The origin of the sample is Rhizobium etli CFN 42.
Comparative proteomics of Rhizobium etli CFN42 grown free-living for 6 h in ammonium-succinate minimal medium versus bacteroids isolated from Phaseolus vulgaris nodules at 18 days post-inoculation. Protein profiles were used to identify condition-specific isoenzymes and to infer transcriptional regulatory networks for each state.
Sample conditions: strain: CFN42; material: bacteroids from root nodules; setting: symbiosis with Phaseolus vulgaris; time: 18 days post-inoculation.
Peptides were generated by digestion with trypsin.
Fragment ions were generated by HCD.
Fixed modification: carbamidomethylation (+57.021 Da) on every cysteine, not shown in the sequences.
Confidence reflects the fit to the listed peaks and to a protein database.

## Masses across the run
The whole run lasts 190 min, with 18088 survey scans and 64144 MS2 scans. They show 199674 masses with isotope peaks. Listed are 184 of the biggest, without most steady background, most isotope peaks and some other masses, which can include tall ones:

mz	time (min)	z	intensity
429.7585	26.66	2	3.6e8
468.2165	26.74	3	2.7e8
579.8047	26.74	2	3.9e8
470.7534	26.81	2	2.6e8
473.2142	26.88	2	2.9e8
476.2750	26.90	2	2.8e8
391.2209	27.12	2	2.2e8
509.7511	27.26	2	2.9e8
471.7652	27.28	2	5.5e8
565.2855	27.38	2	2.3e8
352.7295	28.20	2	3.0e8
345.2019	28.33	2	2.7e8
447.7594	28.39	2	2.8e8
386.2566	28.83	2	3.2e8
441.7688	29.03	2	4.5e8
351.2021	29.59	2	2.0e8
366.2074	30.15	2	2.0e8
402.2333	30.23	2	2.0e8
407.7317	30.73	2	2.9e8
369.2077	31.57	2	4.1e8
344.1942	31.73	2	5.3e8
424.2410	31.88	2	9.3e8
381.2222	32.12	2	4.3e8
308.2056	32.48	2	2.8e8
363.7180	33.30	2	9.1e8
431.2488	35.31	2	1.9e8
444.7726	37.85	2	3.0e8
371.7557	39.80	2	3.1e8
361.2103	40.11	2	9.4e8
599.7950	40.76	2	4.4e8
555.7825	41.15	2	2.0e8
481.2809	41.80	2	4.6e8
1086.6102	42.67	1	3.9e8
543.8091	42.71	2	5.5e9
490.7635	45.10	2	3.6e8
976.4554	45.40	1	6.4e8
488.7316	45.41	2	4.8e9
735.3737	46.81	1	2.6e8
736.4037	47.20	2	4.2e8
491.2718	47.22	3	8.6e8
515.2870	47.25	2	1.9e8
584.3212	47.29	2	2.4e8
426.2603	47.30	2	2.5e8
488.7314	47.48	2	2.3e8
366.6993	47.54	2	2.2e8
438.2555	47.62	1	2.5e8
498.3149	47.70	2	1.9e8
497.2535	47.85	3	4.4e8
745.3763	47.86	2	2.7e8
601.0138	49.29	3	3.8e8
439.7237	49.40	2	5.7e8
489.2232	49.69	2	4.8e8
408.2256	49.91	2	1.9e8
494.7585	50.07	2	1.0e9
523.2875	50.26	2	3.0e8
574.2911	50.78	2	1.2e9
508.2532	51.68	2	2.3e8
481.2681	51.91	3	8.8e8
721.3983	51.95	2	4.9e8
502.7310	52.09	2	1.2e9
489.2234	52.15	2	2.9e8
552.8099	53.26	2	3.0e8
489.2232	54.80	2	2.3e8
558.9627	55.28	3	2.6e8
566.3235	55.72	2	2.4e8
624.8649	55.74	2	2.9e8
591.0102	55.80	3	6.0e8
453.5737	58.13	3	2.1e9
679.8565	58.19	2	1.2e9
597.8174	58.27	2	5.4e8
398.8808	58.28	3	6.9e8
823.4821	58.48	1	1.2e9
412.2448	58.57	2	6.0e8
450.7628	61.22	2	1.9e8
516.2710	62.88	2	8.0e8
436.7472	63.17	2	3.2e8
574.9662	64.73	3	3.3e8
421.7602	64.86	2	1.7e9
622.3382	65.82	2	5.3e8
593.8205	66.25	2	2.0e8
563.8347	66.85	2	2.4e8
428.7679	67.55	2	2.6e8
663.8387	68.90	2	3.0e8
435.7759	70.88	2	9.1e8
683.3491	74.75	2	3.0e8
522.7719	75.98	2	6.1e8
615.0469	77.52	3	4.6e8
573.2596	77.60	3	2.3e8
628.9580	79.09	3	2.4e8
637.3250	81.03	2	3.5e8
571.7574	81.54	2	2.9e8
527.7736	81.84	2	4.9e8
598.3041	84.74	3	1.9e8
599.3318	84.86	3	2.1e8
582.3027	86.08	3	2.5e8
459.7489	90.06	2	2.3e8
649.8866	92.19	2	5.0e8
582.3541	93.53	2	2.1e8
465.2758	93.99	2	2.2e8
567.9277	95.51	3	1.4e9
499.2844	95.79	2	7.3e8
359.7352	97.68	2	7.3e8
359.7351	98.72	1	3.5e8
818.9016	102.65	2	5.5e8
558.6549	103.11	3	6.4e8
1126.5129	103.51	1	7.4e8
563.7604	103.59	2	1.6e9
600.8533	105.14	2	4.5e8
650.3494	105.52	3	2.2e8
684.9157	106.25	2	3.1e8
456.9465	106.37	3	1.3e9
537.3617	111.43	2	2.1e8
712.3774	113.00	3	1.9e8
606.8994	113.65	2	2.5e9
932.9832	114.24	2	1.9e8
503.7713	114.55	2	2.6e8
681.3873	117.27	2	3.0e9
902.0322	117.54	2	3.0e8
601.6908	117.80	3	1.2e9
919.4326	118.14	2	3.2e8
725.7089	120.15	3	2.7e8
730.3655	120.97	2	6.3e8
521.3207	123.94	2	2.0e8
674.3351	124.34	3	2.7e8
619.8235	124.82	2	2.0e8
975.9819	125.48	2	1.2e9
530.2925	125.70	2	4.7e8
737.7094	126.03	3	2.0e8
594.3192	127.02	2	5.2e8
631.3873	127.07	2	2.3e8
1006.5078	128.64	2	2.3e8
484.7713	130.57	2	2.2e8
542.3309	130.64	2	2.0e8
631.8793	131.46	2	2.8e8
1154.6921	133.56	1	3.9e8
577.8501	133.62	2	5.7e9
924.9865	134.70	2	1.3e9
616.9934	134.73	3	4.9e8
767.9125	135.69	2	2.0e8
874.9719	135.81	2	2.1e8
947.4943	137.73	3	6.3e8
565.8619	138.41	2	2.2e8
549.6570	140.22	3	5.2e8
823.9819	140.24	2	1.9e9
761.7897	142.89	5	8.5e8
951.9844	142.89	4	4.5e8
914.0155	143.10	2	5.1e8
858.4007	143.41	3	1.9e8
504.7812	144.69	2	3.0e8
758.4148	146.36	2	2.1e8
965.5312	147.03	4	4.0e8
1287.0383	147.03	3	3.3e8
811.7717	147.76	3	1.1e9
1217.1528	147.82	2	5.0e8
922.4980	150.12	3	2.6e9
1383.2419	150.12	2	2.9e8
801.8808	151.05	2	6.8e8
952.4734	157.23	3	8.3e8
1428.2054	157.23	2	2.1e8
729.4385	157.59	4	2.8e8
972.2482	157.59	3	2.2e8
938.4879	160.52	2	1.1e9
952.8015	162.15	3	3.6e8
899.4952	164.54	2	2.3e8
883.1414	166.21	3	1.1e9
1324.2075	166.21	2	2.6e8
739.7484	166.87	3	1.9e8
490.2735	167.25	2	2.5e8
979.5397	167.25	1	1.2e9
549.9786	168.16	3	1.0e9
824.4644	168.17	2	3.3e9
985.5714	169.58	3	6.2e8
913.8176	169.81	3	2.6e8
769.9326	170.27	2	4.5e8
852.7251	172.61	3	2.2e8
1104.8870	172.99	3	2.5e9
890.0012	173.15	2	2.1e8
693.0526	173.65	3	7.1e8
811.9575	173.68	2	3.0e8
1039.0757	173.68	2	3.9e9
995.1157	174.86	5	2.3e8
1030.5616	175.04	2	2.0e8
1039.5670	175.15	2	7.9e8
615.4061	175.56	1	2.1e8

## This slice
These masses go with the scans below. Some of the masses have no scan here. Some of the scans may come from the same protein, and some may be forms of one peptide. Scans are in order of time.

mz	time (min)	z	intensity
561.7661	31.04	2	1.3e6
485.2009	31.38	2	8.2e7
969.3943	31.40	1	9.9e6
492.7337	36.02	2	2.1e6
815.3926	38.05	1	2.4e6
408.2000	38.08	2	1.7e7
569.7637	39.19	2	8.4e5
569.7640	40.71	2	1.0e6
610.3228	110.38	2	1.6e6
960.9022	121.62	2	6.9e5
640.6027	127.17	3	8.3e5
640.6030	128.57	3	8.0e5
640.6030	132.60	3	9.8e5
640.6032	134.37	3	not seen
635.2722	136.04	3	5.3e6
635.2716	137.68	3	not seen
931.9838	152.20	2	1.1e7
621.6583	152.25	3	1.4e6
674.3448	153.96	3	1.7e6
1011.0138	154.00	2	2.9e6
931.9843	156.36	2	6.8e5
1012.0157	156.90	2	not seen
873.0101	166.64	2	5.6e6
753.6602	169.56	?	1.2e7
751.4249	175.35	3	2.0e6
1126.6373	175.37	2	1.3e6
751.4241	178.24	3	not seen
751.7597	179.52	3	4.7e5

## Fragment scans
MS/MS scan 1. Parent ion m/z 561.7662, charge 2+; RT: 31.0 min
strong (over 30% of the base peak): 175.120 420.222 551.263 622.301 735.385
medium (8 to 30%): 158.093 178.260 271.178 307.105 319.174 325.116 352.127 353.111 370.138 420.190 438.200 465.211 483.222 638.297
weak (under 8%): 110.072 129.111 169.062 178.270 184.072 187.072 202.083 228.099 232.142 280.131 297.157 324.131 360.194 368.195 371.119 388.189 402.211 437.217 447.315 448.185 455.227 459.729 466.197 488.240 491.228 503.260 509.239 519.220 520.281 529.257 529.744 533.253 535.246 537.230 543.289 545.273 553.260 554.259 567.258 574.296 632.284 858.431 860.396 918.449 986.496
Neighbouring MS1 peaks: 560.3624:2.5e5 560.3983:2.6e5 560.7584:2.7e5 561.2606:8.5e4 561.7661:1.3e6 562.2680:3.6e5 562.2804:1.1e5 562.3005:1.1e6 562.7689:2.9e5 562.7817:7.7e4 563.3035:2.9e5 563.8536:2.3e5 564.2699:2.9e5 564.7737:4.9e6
Assigned peaks:
ion	m/z
y6	622.30
y5	551.26
y4	420.22
y1	175.12
y7	735.39
b5-H2O	483.22
y3	319.17
b4-H2O	370.14
y1-NH3	158.09
y2	232.14
b2	187.07
b6-H2O	554.26
b4-NH3	371.12
internal SN-H2O	184.07
internal SN	202.08
y4-H2O	402.21
y9-H2O	918.45
y10-H2O^2	488.24
y5-H2O	533.25
b2-H2O	169.06
y9-H2O^2	459.73
y7^2	368.20
Possible identities:
  EGSNLAMTSGR, 99%
From: Protein FixC (RHE_PD00226, Q8KLB7)

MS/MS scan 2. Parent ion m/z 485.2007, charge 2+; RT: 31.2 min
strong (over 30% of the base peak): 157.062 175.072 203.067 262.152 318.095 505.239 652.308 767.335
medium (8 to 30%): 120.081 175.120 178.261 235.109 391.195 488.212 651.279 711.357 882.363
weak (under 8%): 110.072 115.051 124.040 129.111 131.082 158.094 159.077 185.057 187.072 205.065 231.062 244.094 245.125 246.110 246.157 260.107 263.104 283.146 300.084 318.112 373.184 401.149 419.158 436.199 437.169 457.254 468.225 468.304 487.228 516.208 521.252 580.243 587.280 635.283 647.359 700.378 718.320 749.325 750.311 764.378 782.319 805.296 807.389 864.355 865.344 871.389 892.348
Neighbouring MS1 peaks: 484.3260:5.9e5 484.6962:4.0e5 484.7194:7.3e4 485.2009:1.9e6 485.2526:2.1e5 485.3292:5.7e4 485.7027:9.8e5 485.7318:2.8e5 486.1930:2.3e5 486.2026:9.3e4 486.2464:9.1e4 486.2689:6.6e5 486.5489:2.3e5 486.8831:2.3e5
Assigned peaks:
ion	m/z
y6	767.34
y4	505.24
y5	652.31
b2	203.07
b3	318.10
y2	262.15
a2	175.07
y1	175.12
y3	391.20
immonium F	120.08
y7	882.36
internal DF-CO	235.11
y4-NH3	488.21
b3-H2O	300.08
y6-NH3	750.31
y3-H2O	373.18
y6-H2O	749.33
y7-H2O	864.36
internal DD	231.06
y1-NH3	158.09
y4-H2O	487.23
y5-NH3	635.28
y2-NH3	245.13
internal DF	263.10
b2-H2O	185.06
y7-NH3	865.34
internal NE	244.09
Possible identities:
  SDDFNESR, 99%
From: Protein FixC (RHE_PD00226, Q8KLB7)
Likely interfering peptide: DAMAEEM[Oxidation]R/2 at m/z 484.70, with b2 187.07, b3 318.11, y4 580.24, y5 651.28, y6 782.32

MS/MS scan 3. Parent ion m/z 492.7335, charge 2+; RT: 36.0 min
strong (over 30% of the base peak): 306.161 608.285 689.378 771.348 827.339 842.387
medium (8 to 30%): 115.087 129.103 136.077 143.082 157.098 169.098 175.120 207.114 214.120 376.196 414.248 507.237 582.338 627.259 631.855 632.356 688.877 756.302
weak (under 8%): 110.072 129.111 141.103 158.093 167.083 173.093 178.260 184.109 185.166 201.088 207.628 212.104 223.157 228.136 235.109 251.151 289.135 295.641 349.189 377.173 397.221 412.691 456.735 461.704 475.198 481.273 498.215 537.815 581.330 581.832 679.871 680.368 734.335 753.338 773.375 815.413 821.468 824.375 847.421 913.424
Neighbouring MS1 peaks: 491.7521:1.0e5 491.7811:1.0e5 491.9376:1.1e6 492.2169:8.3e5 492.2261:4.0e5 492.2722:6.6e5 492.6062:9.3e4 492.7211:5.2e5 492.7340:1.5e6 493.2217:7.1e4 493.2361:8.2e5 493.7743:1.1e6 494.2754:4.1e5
Assigned peaks:
ion	m/z
y5	608.29
y6	771.35
y7	842.39
b2	143.08
y4	507.24
y1	175.12
a2	115.09
b3	214.12
immonium Y	136.08
y3	376.20
y7-H2O^2	412.69
y6-H2O^2	377.17
y6-H2O	753.34
y7-H2O	824.38
y8	913.42
y5-H2O^2	295.64
y1-NH3	158.09
Possible identities:
  AAAYTMSNR, 99%
From: Protein FixC (RHE_PD00226, Q8KLB7)

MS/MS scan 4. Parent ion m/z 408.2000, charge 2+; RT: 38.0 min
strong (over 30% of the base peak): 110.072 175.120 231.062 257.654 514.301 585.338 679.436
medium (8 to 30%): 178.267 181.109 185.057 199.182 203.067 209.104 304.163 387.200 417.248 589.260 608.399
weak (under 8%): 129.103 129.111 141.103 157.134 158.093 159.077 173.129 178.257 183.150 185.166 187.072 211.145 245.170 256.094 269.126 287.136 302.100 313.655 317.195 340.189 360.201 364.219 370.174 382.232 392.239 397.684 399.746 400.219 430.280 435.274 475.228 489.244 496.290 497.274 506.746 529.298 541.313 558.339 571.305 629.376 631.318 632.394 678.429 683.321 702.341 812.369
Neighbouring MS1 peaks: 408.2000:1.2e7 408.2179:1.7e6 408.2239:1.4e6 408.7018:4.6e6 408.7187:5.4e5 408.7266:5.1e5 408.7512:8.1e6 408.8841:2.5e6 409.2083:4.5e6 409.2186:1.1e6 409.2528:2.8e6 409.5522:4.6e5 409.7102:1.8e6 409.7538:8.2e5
Assigned peaks:
ion	m/z
y4	514.30
b2	231.06
y4^2	257.65
y1	175.12
y5	585.34
a2	203.07
y3	417.25
y2	304.16
y4-NH3	497.27
internal DA-CO	159.08
internal PL-CO	183.15
internal DA	187.07
y1-NH3	158.09
internal PL	211.15
b3	302.10
y2-NH3	287.14
internal PLE	340.19
y3-NH3	400.22
y4-H2O	496.29
Possible identities:
  DDAPLER, 99%
From: Protein FixC (RHE_PD00226, Q8KLB7)

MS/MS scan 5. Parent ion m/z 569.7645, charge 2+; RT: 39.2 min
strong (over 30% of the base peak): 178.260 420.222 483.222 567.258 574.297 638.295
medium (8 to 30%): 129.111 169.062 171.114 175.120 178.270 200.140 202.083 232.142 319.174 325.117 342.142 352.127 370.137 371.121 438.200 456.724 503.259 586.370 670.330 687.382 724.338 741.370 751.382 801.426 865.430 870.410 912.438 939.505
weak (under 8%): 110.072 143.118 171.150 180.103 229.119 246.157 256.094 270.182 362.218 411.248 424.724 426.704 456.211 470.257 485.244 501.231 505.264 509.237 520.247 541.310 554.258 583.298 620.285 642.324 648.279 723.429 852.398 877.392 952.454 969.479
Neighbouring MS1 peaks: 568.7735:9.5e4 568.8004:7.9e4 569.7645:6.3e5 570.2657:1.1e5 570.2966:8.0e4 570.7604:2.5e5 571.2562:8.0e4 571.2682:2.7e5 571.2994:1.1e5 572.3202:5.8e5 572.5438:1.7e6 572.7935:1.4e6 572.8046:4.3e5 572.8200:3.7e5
Against scan 1, the neutral mass is about 16.00 Da heavier. Shared peaks include that scan's y1, y2, y3 and y4. Moved by the same mass: that scan's y5 to 567.26, y6 to 638.30, y7 to 751.38.
Assigned peaks:
ion	m/z
y6	638.30
y5	567.26
y6-CH4SO	574.30
b5-H2O	483.22
y4	420.22
y7	751.38
b4-H2O	370.14
y5-CH4SO	503.26
y1	175.12
y3	319.17
internal SN	202.08
b4-NH3	371.12
y2	232.14
y8	865.43
b2-H2O	169.06
y7-CH4SO	687.38
y8-CH4SO	801.43
b3-H2O	256.09
b6-H2O	554.26
y6-H2O	620.29
b5	501.23
y9	952.45
Possible identities:
  EGSNLAM[Oxidation]TSGR, 99%
From: Protein FixC (RHE_PD00226, Q8KLB7)

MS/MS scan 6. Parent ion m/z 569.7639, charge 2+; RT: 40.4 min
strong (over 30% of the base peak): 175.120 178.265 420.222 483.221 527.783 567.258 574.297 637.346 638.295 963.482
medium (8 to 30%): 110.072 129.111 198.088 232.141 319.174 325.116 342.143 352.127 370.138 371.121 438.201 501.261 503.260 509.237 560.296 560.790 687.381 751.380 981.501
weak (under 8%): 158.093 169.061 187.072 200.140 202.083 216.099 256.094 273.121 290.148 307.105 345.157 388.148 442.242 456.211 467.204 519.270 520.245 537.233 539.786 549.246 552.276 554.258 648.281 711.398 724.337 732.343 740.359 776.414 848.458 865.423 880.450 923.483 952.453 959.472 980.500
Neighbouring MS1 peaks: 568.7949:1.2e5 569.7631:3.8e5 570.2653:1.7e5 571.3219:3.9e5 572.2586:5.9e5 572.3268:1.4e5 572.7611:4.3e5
Same precursor as scan 5. Recurring here: that scan's y2, y3, y4, y5, y6, y7, y8 and y9.
Assigned peaks:
ion	m/z
y6	638.30
y1	175.12
y6-CH4SO	574.30
y5	567.26
y4	420.22
b5-H2O	483.22
b4-H2O	370.14
y5-CH4SO	503.26
y7	751.38
y3	319.17
y7-CH4SO	687.38
b4-NH3	371.12
y2	232.14
y8	865.42
internal SN	202.08
b3-H2O	256.09
b6-H2O	554.26
y9	952.45
b2-H2O	169.06
b2	187.07
y1-NH3	158.09
y5-H2O	549.25
b4	388.15
Possible identities:
  EGSNLAM[Oxidation]TSGR, 99%
From: Protein FixC (RHE_PD00226, Q8KLB7)

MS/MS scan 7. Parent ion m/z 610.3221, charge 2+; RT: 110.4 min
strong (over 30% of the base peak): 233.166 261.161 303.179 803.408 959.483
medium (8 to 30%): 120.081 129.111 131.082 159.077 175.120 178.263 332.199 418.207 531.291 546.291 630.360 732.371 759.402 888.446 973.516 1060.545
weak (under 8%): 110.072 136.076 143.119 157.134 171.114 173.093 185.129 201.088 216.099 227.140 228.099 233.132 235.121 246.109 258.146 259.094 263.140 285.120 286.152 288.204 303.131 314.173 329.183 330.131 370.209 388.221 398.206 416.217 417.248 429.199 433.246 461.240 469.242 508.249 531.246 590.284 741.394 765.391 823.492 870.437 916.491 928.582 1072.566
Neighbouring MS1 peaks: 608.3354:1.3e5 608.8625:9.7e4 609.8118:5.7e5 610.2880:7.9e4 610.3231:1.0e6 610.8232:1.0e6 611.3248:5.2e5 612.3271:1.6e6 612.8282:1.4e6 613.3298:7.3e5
Assigned peaks:
ion	m/z
y8	959.48
a2	233.17
y2	303.18
b2	261.16
y7	888.45
immonium F	120.08
y6	759.40
y5	630.36
y4	531.29
y1	175.12
y3	418.21
b3	332.20
internal AE	201.09
y9	1072.57
internal AEE	330.13
internal LA	185.13
y7-H2O	870.44
y6-H2O	741.39
internal AE-CO	173.09
internal LAE	314.17
internal LA-CO	157.13
internal AEEV	429.20
y2-NH3	286.15
a4	433.25
internal EE	259.09
b5	590.28
b4	461.24
Possible identities:
  FLAEEVIDQR, 99%
From: Protein FixC (RHE_PD00226, Q8KLB7)

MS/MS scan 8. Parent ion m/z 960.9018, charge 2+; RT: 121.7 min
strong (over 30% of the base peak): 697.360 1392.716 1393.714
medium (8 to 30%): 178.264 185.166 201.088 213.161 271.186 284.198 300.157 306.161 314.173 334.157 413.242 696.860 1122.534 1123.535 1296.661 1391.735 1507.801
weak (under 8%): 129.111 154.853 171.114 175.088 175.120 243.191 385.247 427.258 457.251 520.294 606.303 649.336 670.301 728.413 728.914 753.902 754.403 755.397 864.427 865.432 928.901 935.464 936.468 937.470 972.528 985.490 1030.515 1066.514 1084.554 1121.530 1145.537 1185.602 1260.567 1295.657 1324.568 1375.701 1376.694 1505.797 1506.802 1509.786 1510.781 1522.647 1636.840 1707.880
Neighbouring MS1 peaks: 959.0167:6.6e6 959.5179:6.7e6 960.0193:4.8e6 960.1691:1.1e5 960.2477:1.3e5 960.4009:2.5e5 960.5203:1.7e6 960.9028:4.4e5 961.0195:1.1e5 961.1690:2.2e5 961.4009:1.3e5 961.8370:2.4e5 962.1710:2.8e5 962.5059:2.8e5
Assigned peaks:
ion	m/z
b2	334.16
a2	306.16
y1	175.12
y13-CH4SO	1522.65
y5-CH4SO	606.30
y5	670.30
y10-CH4SO	1145.54
y11-CH4SO	1260.57
y11	1324.57
Possible identities:
  FWMMDDSSHIGM[Oxidation]QYR via the M+1 peak, 35%
From: Protein FixC (RHE_PD00226, Q8KLB7), if the peptide is right

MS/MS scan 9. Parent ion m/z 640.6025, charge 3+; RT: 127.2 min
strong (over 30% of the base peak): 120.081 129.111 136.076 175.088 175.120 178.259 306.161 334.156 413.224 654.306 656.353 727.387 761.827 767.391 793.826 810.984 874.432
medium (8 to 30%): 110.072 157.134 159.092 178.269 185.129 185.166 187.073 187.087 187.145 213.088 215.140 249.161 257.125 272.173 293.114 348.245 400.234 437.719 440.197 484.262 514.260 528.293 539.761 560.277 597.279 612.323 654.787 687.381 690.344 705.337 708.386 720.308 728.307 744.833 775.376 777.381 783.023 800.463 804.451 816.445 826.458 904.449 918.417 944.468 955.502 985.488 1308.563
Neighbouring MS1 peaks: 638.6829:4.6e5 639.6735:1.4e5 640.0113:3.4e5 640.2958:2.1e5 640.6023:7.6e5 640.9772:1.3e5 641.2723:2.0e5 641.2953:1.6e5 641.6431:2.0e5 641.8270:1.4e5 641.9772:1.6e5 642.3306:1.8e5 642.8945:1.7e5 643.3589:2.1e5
Assigned peaks:
ion	m/z
y5	654.31
y13^2	793.83
immonium Y	136.08
y1	175.12
a2	306.16
immonium F	120.08
y13-CH4SO^2	761.83
y6	767.39
b2	334.16
y4	597.28
immonium W	159.09
immonium H	110.07
y7	904.45
y12^2	728.31
y11^2	654.79
y11	1308.56
y9^2	539.76
Possible identities:
  FWMM[Oxidation]DDSSHIGMQYR, 55%
  FWM[Oxidation]MDDSSHIGMQYR, 40%
Localization is not certain.
From: Protein FixC (RHE_PD00226, Q8KLB7)

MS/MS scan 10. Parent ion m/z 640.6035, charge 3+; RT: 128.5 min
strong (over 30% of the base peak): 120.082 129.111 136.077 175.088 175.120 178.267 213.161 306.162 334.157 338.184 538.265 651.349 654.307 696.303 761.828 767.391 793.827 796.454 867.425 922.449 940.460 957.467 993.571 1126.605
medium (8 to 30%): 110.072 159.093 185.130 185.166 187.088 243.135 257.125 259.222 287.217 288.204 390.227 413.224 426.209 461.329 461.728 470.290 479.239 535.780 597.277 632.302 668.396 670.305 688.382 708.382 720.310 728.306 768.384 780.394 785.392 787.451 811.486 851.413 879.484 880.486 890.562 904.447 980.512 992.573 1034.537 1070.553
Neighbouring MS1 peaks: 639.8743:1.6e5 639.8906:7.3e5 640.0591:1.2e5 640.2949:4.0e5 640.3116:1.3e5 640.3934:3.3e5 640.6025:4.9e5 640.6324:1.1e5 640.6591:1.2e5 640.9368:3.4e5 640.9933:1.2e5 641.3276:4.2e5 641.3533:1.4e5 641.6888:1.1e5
Assigned peaks:
ion	m/z
y5	654.31
y13^2	793.83
immonium F	120.08
a2	306.16
b2	334.16
y1	175.12
y13-CH4SO^2	761.83
y6	767.39
y12-CH4SO^2	696.30
y2	338.18
immonium Y	136.08
y12^2	728.31
y7	904.45
immonium W	159.09
immonium H	110.07
Possible identities:
  FWMM[Oxidation]DDSSHIGMQYR, 65%
  FWM[Oxidation]MDDSSHIGMQYR, 35%
Localization is not certain.
From: Protein FixC (RHE_PD00226, Q8KLB7)

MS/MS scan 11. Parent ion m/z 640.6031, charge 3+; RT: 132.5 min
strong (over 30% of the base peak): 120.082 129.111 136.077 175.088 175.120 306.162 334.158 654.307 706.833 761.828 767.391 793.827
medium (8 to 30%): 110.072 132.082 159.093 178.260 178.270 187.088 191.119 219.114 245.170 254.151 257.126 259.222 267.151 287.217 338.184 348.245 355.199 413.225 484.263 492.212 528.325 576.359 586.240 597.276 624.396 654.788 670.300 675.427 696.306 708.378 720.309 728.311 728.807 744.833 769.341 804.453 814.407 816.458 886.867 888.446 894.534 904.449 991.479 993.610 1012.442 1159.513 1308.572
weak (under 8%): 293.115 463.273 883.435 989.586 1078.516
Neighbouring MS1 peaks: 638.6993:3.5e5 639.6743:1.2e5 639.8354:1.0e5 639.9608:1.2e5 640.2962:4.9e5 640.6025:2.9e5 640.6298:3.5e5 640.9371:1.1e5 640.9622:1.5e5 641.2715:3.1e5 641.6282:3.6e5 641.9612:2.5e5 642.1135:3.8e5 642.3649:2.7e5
Assigned peaks:
ion	m/z
immonium F	120.08
y5	654.31
y13^2	793.83
a2	306.16
b2	334.16
y1	175.12
y13-CH4SO^2	761.83
y6	767.39
immonium Y	136.08
immonium W	159.09
y12^2 isotope	728.81
y12^2	728.31
y7	904.45
immonium H	110.07
y12-CH4SO^2	696.31
y11^2	654.79
y2	338.18
y11	1308.57
y8	991.48
y14^2	886.87
y9	1078.52
Possible identities:
  FWMM[Oxidation]DDSSHIGMQYR, 55%
  FWM[Oxidation]MDDSSHIGMQYR, 40%
Localization is not certain.
From: Protein FixC (RHE_PD00226, Q8KLB7)

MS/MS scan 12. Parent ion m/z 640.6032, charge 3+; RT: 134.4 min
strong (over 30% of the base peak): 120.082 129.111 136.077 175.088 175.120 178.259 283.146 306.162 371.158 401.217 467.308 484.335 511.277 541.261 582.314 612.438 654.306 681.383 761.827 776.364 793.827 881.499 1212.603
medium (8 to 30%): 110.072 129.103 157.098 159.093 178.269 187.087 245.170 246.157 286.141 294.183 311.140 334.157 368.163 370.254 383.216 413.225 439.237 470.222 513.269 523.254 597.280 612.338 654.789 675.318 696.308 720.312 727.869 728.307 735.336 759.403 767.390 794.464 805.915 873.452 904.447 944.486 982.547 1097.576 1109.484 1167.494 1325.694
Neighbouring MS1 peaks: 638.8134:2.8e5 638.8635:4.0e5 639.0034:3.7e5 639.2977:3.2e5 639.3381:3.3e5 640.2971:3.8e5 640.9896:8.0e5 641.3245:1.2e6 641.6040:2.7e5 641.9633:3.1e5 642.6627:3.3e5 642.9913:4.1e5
Assigned peaks:
ion	m/z
immonium Y	136.08
immonium F	120.08
y13^2	793.83
a2	306.16
y5	654.31
y1	175.12
y13-CH4SO^2	761.83
b2	334.16
y6	767.39
immonium W	159.09
immonium H	110.07
y12^2	728.31
y7	904.45
y12-CH4SO^2	696.31
y4	597.28
y11^2	654.79
Possible identities:
  FWMM[Oxidation]DDSSHIGMQYR, 65%
  FWM[Oxidation]MDDSSHIGMQYR, 30%
Localization is not certain.
From: Protein FixC (RHE_PD00226, Q8KLB7)
Likely interfering peptide: YFGVELDDTSLVAGAHAR/3 at m/z 640.99, with y2 246.16, b2 311.14, b3 368.16, y3 383.22, y5 511.28, y6 582.31, y7 681.38, y8 794.46, y9 881.50, y10 982.55, y11 1097.58, y12 1212.60, y13 1325.69

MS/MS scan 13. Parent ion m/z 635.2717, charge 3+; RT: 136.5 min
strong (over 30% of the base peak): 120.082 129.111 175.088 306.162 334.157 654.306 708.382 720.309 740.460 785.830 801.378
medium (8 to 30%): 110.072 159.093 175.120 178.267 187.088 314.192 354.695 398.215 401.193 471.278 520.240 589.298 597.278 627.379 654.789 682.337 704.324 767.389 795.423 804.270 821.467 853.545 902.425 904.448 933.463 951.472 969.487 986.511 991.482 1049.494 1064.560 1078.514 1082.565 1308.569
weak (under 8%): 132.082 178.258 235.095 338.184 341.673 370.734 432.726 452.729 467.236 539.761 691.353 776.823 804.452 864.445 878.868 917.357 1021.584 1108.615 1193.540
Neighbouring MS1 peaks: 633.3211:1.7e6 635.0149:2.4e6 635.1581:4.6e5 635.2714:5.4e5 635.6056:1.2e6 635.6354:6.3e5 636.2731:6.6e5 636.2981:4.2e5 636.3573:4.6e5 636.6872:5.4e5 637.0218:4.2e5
Assigned peaks:
ion	m/z
y13^2	785.83
y5	654.31
immonium F	120.08
a2	306.16
b2	334.16
y12^2	720.31
y6	767.39
y1	175.12
y11^2	654.79
y7	904.45
y11	1308.57
immonium W	159.09
y4	597.28
y9	1078.51
immonium H	110.07
y8	991.48
y7^2	452.73
y10	1193.54
y13-H2O^2	776.82
y9^2	539.76
y14^2	878.87
y2	338.18
Possible identities:
  FWMMDDSSHIGMQYR, 99%
From: Protein FixC (RHE_PD00226, Q8KLB7)
Likely interfering peptide: HQTIMALSSIIPALHDR/3 at m/z 635.01, with b6 682.34, y6 708.38, b7 795.42, y7 821.47, b9 969.49, y9 1021.58, b10 1082.57, y10 1108.62

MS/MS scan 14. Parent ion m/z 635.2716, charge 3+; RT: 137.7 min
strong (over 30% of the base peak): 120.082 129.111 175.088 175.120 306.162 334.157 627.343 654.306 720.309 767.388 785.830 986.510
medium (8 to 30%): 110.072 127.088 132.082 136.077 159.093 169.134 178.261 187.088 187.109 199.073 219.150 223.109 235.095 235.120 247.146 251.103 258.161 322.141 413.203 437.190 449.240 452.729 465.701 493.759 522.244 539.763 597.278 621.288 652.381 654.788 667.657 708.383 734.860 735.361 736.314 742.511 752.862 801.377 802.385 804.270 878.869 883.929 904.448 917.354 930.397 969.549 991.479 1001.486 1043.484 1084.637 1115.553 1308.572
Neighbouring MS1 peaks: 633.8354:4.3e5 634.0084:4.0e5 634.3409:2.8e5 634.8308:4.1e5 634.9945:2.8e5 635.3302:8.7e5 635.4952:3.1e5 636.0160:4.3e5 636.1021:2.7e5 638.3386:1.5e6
Same precursor as scan 13. The peaks in common include that scan's y7^2, y8, y9^2, y11, y11^2, y12^2, y13^2 and y14^2.
Assigned peaks:
ion	m/z
y13^2	785.83
immonium F	120.08
y5	654.31
a2	306.16
b2	334.16
y12^2	720.31
y6	767.39
y1	175.12
immonium H	110.07
y11^2	654.79
y4	597.28
y7	904.45
immonium W	159.09
y11	1308.57
immonium Y	136.08
y8	991.48
y9^2	539.76
y7^2	452.73
y14^2	878.87
Possible identities:
  FWMMDDSSHIGMQYR, 99%
From: Protein FixC (RHE_PD00226, Q8KLB7)

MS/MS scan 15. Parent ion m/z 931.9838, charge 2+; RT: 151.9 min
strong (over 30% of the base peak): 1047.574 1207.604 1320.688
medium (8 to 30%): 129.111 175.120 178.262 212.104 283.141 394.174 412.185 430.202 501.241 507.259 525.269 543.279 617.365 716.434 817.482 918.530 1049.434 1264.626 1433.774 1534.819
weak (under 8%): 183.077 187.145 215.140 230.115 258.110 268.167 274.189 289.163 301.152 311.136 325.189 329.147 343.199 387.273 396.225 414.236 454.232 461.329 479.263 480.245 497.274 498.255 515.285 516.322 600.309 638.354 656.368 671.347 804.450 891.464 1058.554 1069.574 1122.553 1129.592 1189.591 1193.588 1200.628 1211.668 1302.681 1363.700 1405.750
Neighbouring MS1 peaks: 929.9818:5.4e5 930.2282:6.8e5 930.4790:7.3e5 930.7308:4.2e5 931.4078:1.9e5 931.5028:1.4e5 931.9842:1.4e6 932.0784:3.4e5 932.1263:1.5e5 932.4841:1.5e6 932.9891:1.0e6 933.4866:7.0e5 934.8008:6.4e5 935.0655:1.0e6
Assigned peaks:
ion	m/z
y10	1207.60
y11	1320.69
y9	1047.57
y12	1433.77
y8	918.53
b6-H2O	525.27
b5-H2O	412.19
y5	617.37
y13	1534.82
y7	817.48
y1	175.12
b6	543.28
y6	716.43
b7-H2O	638.35
y3	387.27
b3	258.11
b4-H2O	311.14
a4	301.15
y10-H2O	1189.59
b4	329.15
a3	230.12
b2-H2O	183.08
y9-H2O^2	515.29
y2	274.19
internal TL	215.14
y4	516.32
internal TL-CO	187.15
y11-H2O	1302.68
internal GATL	343.20
b7	656.37
Possible identities:
  EAGATLLCETTVTELVR, 99%
From: Protein FixC (RHE_PD00226, Q8KLB7)

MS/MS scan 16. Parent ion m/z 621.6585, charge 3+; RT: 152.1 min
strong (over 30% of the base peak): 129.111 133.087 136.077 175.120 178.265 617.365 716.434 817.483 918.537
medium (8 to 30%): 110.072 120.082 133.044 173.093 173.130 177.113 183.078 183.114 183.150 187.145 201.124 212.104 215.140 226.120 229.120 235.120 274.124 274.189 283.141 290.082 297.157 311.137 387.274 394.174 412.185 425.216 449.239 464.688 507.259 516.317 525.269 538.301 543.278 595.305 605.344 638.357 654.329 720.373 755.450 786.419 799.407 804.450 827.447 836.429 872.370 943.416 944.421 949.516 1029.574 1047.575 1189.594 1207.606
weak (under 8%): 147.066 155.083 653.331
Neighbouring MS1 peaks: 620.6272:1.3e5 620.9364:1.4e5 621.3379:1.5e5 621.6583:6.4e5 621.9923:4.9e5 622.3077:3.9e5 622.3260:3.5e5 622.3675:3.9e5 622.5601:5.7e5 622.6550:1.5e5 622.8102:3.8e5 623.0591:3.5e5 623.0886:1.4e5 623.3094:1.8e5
The same neutral mass as scan 15, in a different charge state and at about the same time. Recurring here: that scan's y3, y4, y5, y6, y7, y8, y9 and y10.
Assigned peaks:
ion	m/z
y5	617.37
y6	716.43
y7	817.48
y1	175.12
y8	918.54
y9	1047.58
b6-H2O	525.27
b5-H2O	412.19
internal TV	201.12
y4	516.32
y10	1207.61
y3	387.27
internal TV-CO	173.13
b7-H2O	638.36
internal TV-H2O	183.11
internal TL-CO	187.15
internal CE	290.08
a2	173.09
immonium C(cam)	133.04
y10-H2O	1189.59
internal TL	215.14
b4-H2O	311.14
b6	543.28
b2-H2O	183.08
y10-H2O^2	595.31
internal LC	274.12
y2	274.19
Possible identities:
  EAGATLLCETTVTELVR, 99%
From: Protein FixC (RHE_PD00226, Q8KLB7)

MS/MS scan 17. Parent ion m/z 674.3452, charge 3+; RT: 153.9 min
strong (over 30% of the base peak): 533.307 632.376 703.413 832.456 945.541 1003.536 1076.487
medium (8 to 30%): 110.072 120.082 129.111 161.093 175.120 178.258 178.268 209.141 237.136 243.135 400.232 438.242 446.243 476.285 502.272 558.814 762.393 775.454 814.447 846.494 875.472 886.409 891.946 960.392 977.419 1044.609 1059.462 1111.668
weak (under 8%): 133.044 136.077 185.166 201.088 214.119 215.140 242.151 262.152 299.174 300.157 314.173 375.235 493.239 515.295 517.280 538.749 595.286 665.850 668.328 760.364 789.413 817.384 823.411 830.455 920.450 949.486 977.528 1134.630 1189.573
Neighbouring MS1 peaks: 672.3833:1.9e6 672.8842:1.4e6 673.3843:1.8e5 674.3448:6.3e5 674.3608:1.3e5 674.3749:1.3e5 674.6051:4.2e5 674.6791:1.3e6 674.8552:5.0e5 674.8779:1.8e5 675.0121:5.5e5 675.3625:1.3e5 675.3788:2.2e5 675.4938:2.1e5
Assigned peaks:
ion	m/z
y5	533.31
y8	832.46
y7	703.41
b10	1076.49
y6	632.38
y9	945.54
b9	977.42
y4	476.29
y1	175.12
internal IE	243.14
b10-NH3	1059.46
y8-H2O	814.45
immonium F	120.08
b9-NH3	960.39
b4	446.24
y10	1044.61
internal LQ	242.15
y5-H2O	515.30
b11	1189.57
y2	262.15
internal TI	215.14
internal EAV	300.16
b5	517.28
internal IEA	314.17
b7	760.36
y3	375.24
b8	817.38
internal EA	201.09
internal GLQ	299.17
immonium C(cam)	133.04
Possible identities:
  FGLQANEGCVIEAVGTISR, 99%
From: Protein FixC (RHE_PD00226, Q8KLB7)

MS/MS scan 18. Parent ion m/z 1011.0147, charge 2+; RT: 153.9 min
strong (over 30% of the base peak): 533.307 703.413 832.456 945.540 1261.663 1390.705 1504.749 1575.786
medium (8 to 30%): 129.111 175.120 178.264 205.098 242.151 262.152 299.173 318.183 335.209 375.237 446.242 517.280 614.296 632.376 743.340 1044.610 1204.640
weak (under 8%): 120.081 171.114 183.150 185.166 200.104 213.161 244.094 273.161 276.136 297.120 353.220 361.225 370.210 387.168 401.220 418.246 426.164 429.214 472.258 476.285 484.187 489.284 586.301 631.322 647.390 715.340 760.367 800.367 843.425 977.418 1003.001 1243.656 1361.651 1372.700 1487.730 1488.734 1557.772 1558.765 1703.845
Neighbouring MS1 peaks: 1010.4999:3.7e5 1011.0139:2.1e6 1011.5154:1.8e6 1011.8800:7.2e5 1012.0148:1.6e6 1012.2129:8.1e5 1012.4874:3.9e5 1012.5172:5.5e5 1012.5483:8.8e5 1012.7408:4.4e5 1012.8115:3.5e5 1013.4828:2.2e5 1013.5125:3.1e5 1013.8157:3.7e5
The same neutral mass as scan 17, in a different charge state and at about the same time. Shared peaks include that scan's y3, y4, y5, y6, y7, y8, y9 and y10.
Assigned peaks:
ion	m/z
y12	1261.66
y5	533.31
y14	1504.75
y9	945.54
y8	832.46
y15	1575.79
y13	1390.71
y7	703.41
y10	1044.61
y11	1204.64
y6	632.38
b3	318.18
y2	262.15
internal LQ	242.15
b4	446.24
y1	175.12
b2	205.10
b5	517.28
b6-NH3	614.30
y3	375.24
internal GLQ	299.17
b7-NH3	743.34
internal VI	213.16
internal GLQA	370.21
internal VI-CO	185.17
y13-H2O	1372.70
y4	476.29
b7	760.37
b14	1488.73
a5	489.28
y16-H2O^2	843.43
y14-NH3	1487.73
y16	1703.85
y15-NH3	1558.77
immonium F	120.08
internal QA	200.10
internal GL	171.11
b6	631.32
internal NE	244.09
a4	418.25
y15-H2O	1557.77
b9	977.42
b8-NH3	800.37
y12-H2O	1243.66
b4-NH3	429.21
Possible identities:
  FGLQANEGCVIEAVGTISR, 99%
From: Protein FixC (RHE_PD00226, Q8KLB7)

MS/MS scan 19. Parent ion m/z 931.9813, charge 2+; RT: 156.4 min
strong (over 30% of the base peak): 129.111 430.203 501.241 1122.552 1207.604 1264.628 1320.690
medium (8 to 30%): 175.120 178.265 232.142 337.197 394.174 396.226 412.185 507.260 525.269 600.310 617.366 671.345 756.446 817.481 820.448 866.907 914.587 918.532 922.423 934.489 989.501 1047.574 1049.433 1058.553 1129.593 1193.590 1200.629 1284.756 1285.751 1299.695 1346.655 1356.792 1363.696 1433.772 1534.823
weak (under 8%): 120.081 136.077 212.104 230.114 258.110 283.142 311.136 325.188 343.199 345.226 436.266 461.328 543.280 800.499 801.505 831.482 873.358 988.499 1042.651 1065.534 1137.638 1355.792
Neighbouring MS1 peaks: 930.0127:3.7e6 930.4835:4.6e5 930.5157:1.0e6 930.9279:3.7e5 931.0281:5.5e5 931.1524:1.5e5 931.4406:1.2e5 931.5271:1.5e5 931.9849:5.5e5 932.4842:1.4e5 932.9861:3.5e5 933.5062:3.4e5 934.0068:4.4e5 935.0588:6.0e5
The same precursor as scan 15, but 5 min later. Recurring here: that scan's y5, y7, y8, y9, y10, y11, y12 and y13.
Assigned peaks:
ion	m/z
y10	1207.60
y11	1320.69
y1	175.12
y12	1433.77
y9	1047.57
y8	918.53
y13	1534.82
b5-H2O	412.19
y5	617.37
b6-H2O	525.27
y7	817.48
b3	258.11
internal GATL	343.20
a3	230.11
b6	543.28
b4-H2O	311.14
Possible identities:
  EAGATLLCETTVTELVR, 99%
From: Protein FixC (RHE_PD00226, Q8KLB7)

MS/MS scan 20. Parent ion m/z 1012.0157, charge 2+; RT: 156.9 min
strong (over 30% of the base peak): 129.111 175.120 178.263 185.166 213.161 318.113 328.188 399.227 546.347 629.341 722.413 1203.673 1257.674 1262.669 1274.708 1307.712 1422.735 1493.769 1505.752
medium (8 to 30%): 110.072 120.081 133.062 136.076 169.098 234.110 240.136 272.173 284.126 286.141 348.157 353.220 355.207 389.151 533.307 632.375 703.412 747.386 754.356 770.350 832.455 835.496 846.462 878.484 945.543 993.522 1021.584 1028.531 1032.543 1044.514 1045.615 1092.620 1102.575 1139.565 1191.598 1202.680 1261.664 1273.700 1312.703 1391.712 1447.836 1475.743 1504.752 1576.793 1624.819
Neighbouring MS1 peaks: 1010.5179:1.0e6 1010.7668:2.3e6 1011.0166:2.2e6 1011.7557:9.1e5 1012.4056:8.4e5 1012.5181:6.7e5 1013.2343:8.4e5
Assigned peaks:
ion	m/z
y1	175.12
y12 isotope	1262.67
y14 isotope	1505.75
y12	1261.66
y5	533.31
y8	832.46
immonium F	120.08
y9	945.54
y7	703.41
y6	632.38
y14	1504.75
Possible identities:
  FGLQANEGCVIEAVGTISR via the M+2 peak, 90%
From: Protein FixC (RHE_PD00226, Q8KLB7)

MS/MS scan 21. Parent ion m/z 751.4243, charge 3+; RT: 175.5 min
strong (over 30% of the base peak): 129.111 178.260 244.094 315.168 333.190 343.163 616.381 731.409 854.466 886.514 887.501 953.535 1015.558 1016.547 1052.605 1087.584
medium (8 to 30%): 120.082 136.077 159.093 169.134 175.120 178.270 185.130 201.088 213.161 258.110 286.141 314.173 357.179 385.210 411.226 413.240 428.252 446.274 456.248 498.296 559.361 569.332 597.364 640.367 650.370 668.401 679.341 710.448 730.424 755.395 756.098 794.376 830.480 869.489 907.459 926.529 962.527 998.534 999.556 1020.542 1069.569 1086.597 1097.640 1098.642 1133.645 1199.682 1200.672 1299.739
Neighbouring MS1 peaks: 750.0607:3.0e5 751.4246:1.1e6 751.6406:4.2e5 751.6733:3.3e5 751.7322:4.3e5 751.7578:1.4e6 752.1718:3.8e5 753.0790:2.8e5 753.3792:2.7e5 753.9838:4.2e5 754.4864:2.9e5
Assigned peaks:
ion	m/z
y7	731.41
y9	887.50
y11	1087.58
y10	1016.55
y6	616.38
b3	244.09
b10	953.54
b4	343.16
a4	315.17
b11	1052.61
b9	854.47
y3	333.19
b5	456.25
y12	1200.67
y1	175.12
y4	446.27
y8	830.48
b6	569.33
a5	428.25
y13^2	650.37
internal GDVI	385.21
b8	755.40
internal AEGV	357.18
y10-H2O	998.53
internal AE	201.09
y13	1299.74
internal DVV	314.17
internal LA	185.13
internal ADV	286.14
b7	640.37
internal AEG	258.11
internal ILAD	413.24
y11-H2O	1069.57
internal VI	213.16
y9-H2O	869.49
y5	559.36
Possible identities:
  AGDVILADVVVLAEGVN[Deamidated]GLLGTR, 99%
From: Protein FixC (RHE_PD00226, Q8KLB7)

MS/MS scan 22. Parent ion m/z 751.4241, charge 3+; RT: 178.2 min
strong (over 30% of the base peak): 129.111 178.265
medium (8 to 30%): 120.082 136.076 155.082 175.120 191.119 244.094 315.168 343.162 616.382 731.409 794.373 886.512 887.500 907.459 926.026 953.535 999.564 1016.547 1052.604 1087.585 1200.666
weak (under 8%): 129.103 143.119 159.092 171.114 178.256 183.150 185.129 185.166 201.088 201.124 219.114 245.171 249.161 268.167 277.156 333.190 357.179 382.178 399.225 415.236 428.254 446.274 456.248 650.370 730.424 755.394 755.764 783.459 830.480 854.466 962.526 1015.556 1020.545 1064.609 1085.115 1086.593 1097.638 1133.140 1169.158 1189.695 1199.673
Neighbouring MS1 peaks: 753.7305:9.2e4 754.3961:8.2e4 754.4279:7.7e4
The same precursor as scan 21, but 3 min later. Shared peaks include scan 21's y6, y7, y8, y9, y10, y11, y12 and y13^2.
Assigned peaks:
ion	m/z
y7	731.41
y9	887.50
y1	175.12
y6	616.38
y10	1016.55
b3	244.09
y11	1087.59
b4	343.16
b11	1052.60
a4	315.17
b10	953.54
y12	1200.67
y3	333.19
b9	854.47
y8	830.48
y13^2	650.37
b8	755.39
b5	456.25
internal AEGV	357.18
y4	446.27
a5	428.25
internal LADV	399.23
Possible identities:
  AGDVILADVVVLAEGVN[Deamidated]GLLGTR, 99%
From: Protein FixC (RHE_PD00226, Q8KLB7)

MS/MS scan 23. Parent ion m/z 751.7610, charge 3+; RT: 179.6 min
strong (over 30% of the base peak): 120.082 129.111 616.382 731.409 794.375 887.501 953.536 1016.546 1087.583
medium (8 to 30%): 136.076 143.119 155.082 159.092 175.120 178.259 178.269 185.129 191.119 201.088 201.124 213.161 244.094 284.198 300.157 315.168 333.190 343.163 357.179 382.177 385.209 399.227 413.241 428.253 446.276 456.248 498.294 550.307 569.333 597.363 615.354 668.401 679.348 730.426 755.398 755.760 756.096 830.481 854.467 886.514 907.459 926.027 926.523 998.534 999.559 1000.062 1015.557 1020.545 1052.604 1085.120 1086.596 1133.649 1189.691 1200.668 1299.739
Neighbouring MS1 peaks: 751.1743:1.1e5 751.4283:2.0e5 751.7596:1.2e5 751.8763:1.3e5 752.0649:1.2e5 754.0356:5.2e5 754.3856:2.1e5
Assigned peaks:
ion	m/z
y7	731.41
y9	887.50
y6	616.38
y10	1016.55
b10	953.54
y11	1087.58
y1	175.12
b3	244.09
b4	343.16
b9	854.47
a4	315.17
y3	333.19
b5	456.25
b11	1052.60
y8	830.48
y12	1200.67
y4	446.28
b6	569.33
internal LA	185.13
internal VI	213.16
y13	1299.74
y10-H2O	998.53
internal GDVI	385.21
a5	428.25
internal ILAD	413.24
internal LAD	300.16
internal AE	201.09
internal VLA	284.20
internal AEGV	357.18
b8	755.40
internal LADV	399.23
Possible identities:
  AGDVILADVVVLAEGVN[Deamidated]GLLGTR via the M+1 peak, 90%
From: Protein FixC (RHE_PD00226, Q8KLB7)

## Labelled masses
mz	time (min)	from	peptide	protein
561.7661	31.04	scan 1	EGSNLAMTSGR	Protein FixC (Q8KLB7)
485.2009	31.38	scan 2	SDDFNESR	Protein FixC (Q8KLB7)
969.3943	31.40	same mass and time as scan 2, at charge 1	SDDFNESR	Protein FixC (Q8KLB7)
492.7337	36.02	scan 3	AAAYTMSNR	Protein FixC (Q8KLB7)
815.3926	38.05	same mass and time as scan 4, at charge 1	DDAPLER	Protein FixC (Q8KLB7)
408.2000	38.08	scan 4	DDAPLER	Protein FixC (Q8KLB7)
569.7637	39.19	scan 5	EGSNLAM[Oxidation]TSGR	Protein FixC (Q8KLB7)
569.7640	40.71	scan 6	EGSNLAM[Oxidation]TSGR	Protein FixC (Q8KLB7)
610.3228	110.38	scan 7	FLAEEVIDQR	Protein FixC (Q8KLB7)
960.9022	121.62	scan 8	FWMMDDSSHIGM[Oxidation]QYR via the M+1 peak (only a guess)	Protein FixC (Q8KLB7), if the peptide is right
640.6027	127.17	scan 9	FWMM[Oxidation]DDSSHIGMQYR (site uncertain)	Protein FixC (Q8KLB7)
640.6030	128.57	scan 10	FWMM[Oxidation]DDSSHIGMQYR (site uncertain)	Protein FixC (Q8KLB7)
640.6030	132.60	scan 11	FWMM[Oxidation]DDSSHIGMQYR (site uncertain)	Protein FixC (Q8KLB7)
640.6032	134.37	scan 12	FWMM[Oxidation]DDSSHIGMQYR (site uncertain)	Protein FixC (Q8KLB7)
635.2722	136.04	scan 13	FWMMDDSSHIGMQYR	Protein FixC (Q8KLB7)
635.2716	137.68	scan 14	FWMMDDSSHIGMQYR	Protein FixC (Q8KLB7)
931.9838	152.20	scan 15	EAGATLLCETTVTELVR	Protein FixC (Q8KLB7)
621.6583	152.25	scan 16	EAGATLLCETTVTELVR	Protein FixC (Q8KLB7)
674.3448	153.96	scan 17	FGLQANEGCVIEAVGTISR	Protein FixC (Q8KLB7)
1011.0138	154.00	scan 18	FGLQANEGCVIEAVGTISR	Protein FixC (Q8KLB7)
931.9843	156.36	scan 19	EAGATLLCETTVTELVR	Protein FixC (Q8KLB7)
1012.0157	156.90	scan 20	FGLQANEGCVIEAVGTISR via the M+2 peak	Protein FixC (Q8KLB7)
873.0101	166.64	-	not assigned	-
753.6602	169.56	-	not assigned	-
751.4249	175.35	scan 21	AGDVILADVVVLAEGVN[Deamidated]GLLGTR	Protein FixC (Q8KLB7)
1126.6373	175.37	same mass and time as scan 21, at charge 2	AGDVILADVVVLAEGVN[Deamidated]GLLGTR	Protein FixC (Q8KLB7)
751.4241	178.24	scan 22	AGDVILADVVVLAEGVN[Deamidated]GLLGTR	Protein FixC (Q8KLB7)
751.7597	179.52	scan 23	AGDVILADVVVLAEGVN[Deamidated]GLLGTR via the M+1 peak	Protein FixC (Q8KLB7)

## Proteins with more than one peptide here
- Scans 1, 2, 3, 4, 5, 6, 7, 9, 10, 11, 12, 13, 14, 15, 16, 17, 18, 19, 20, 21, 22 and 23: 9 peptides of Protein FixC (RHE_PD00226, Q8KLB7). These scans cover residues 19-27, 64-70, 77-99, 120-136, 150-172, 193-221 and 316-326 of its 435 residues. Scan 8 may belong here too.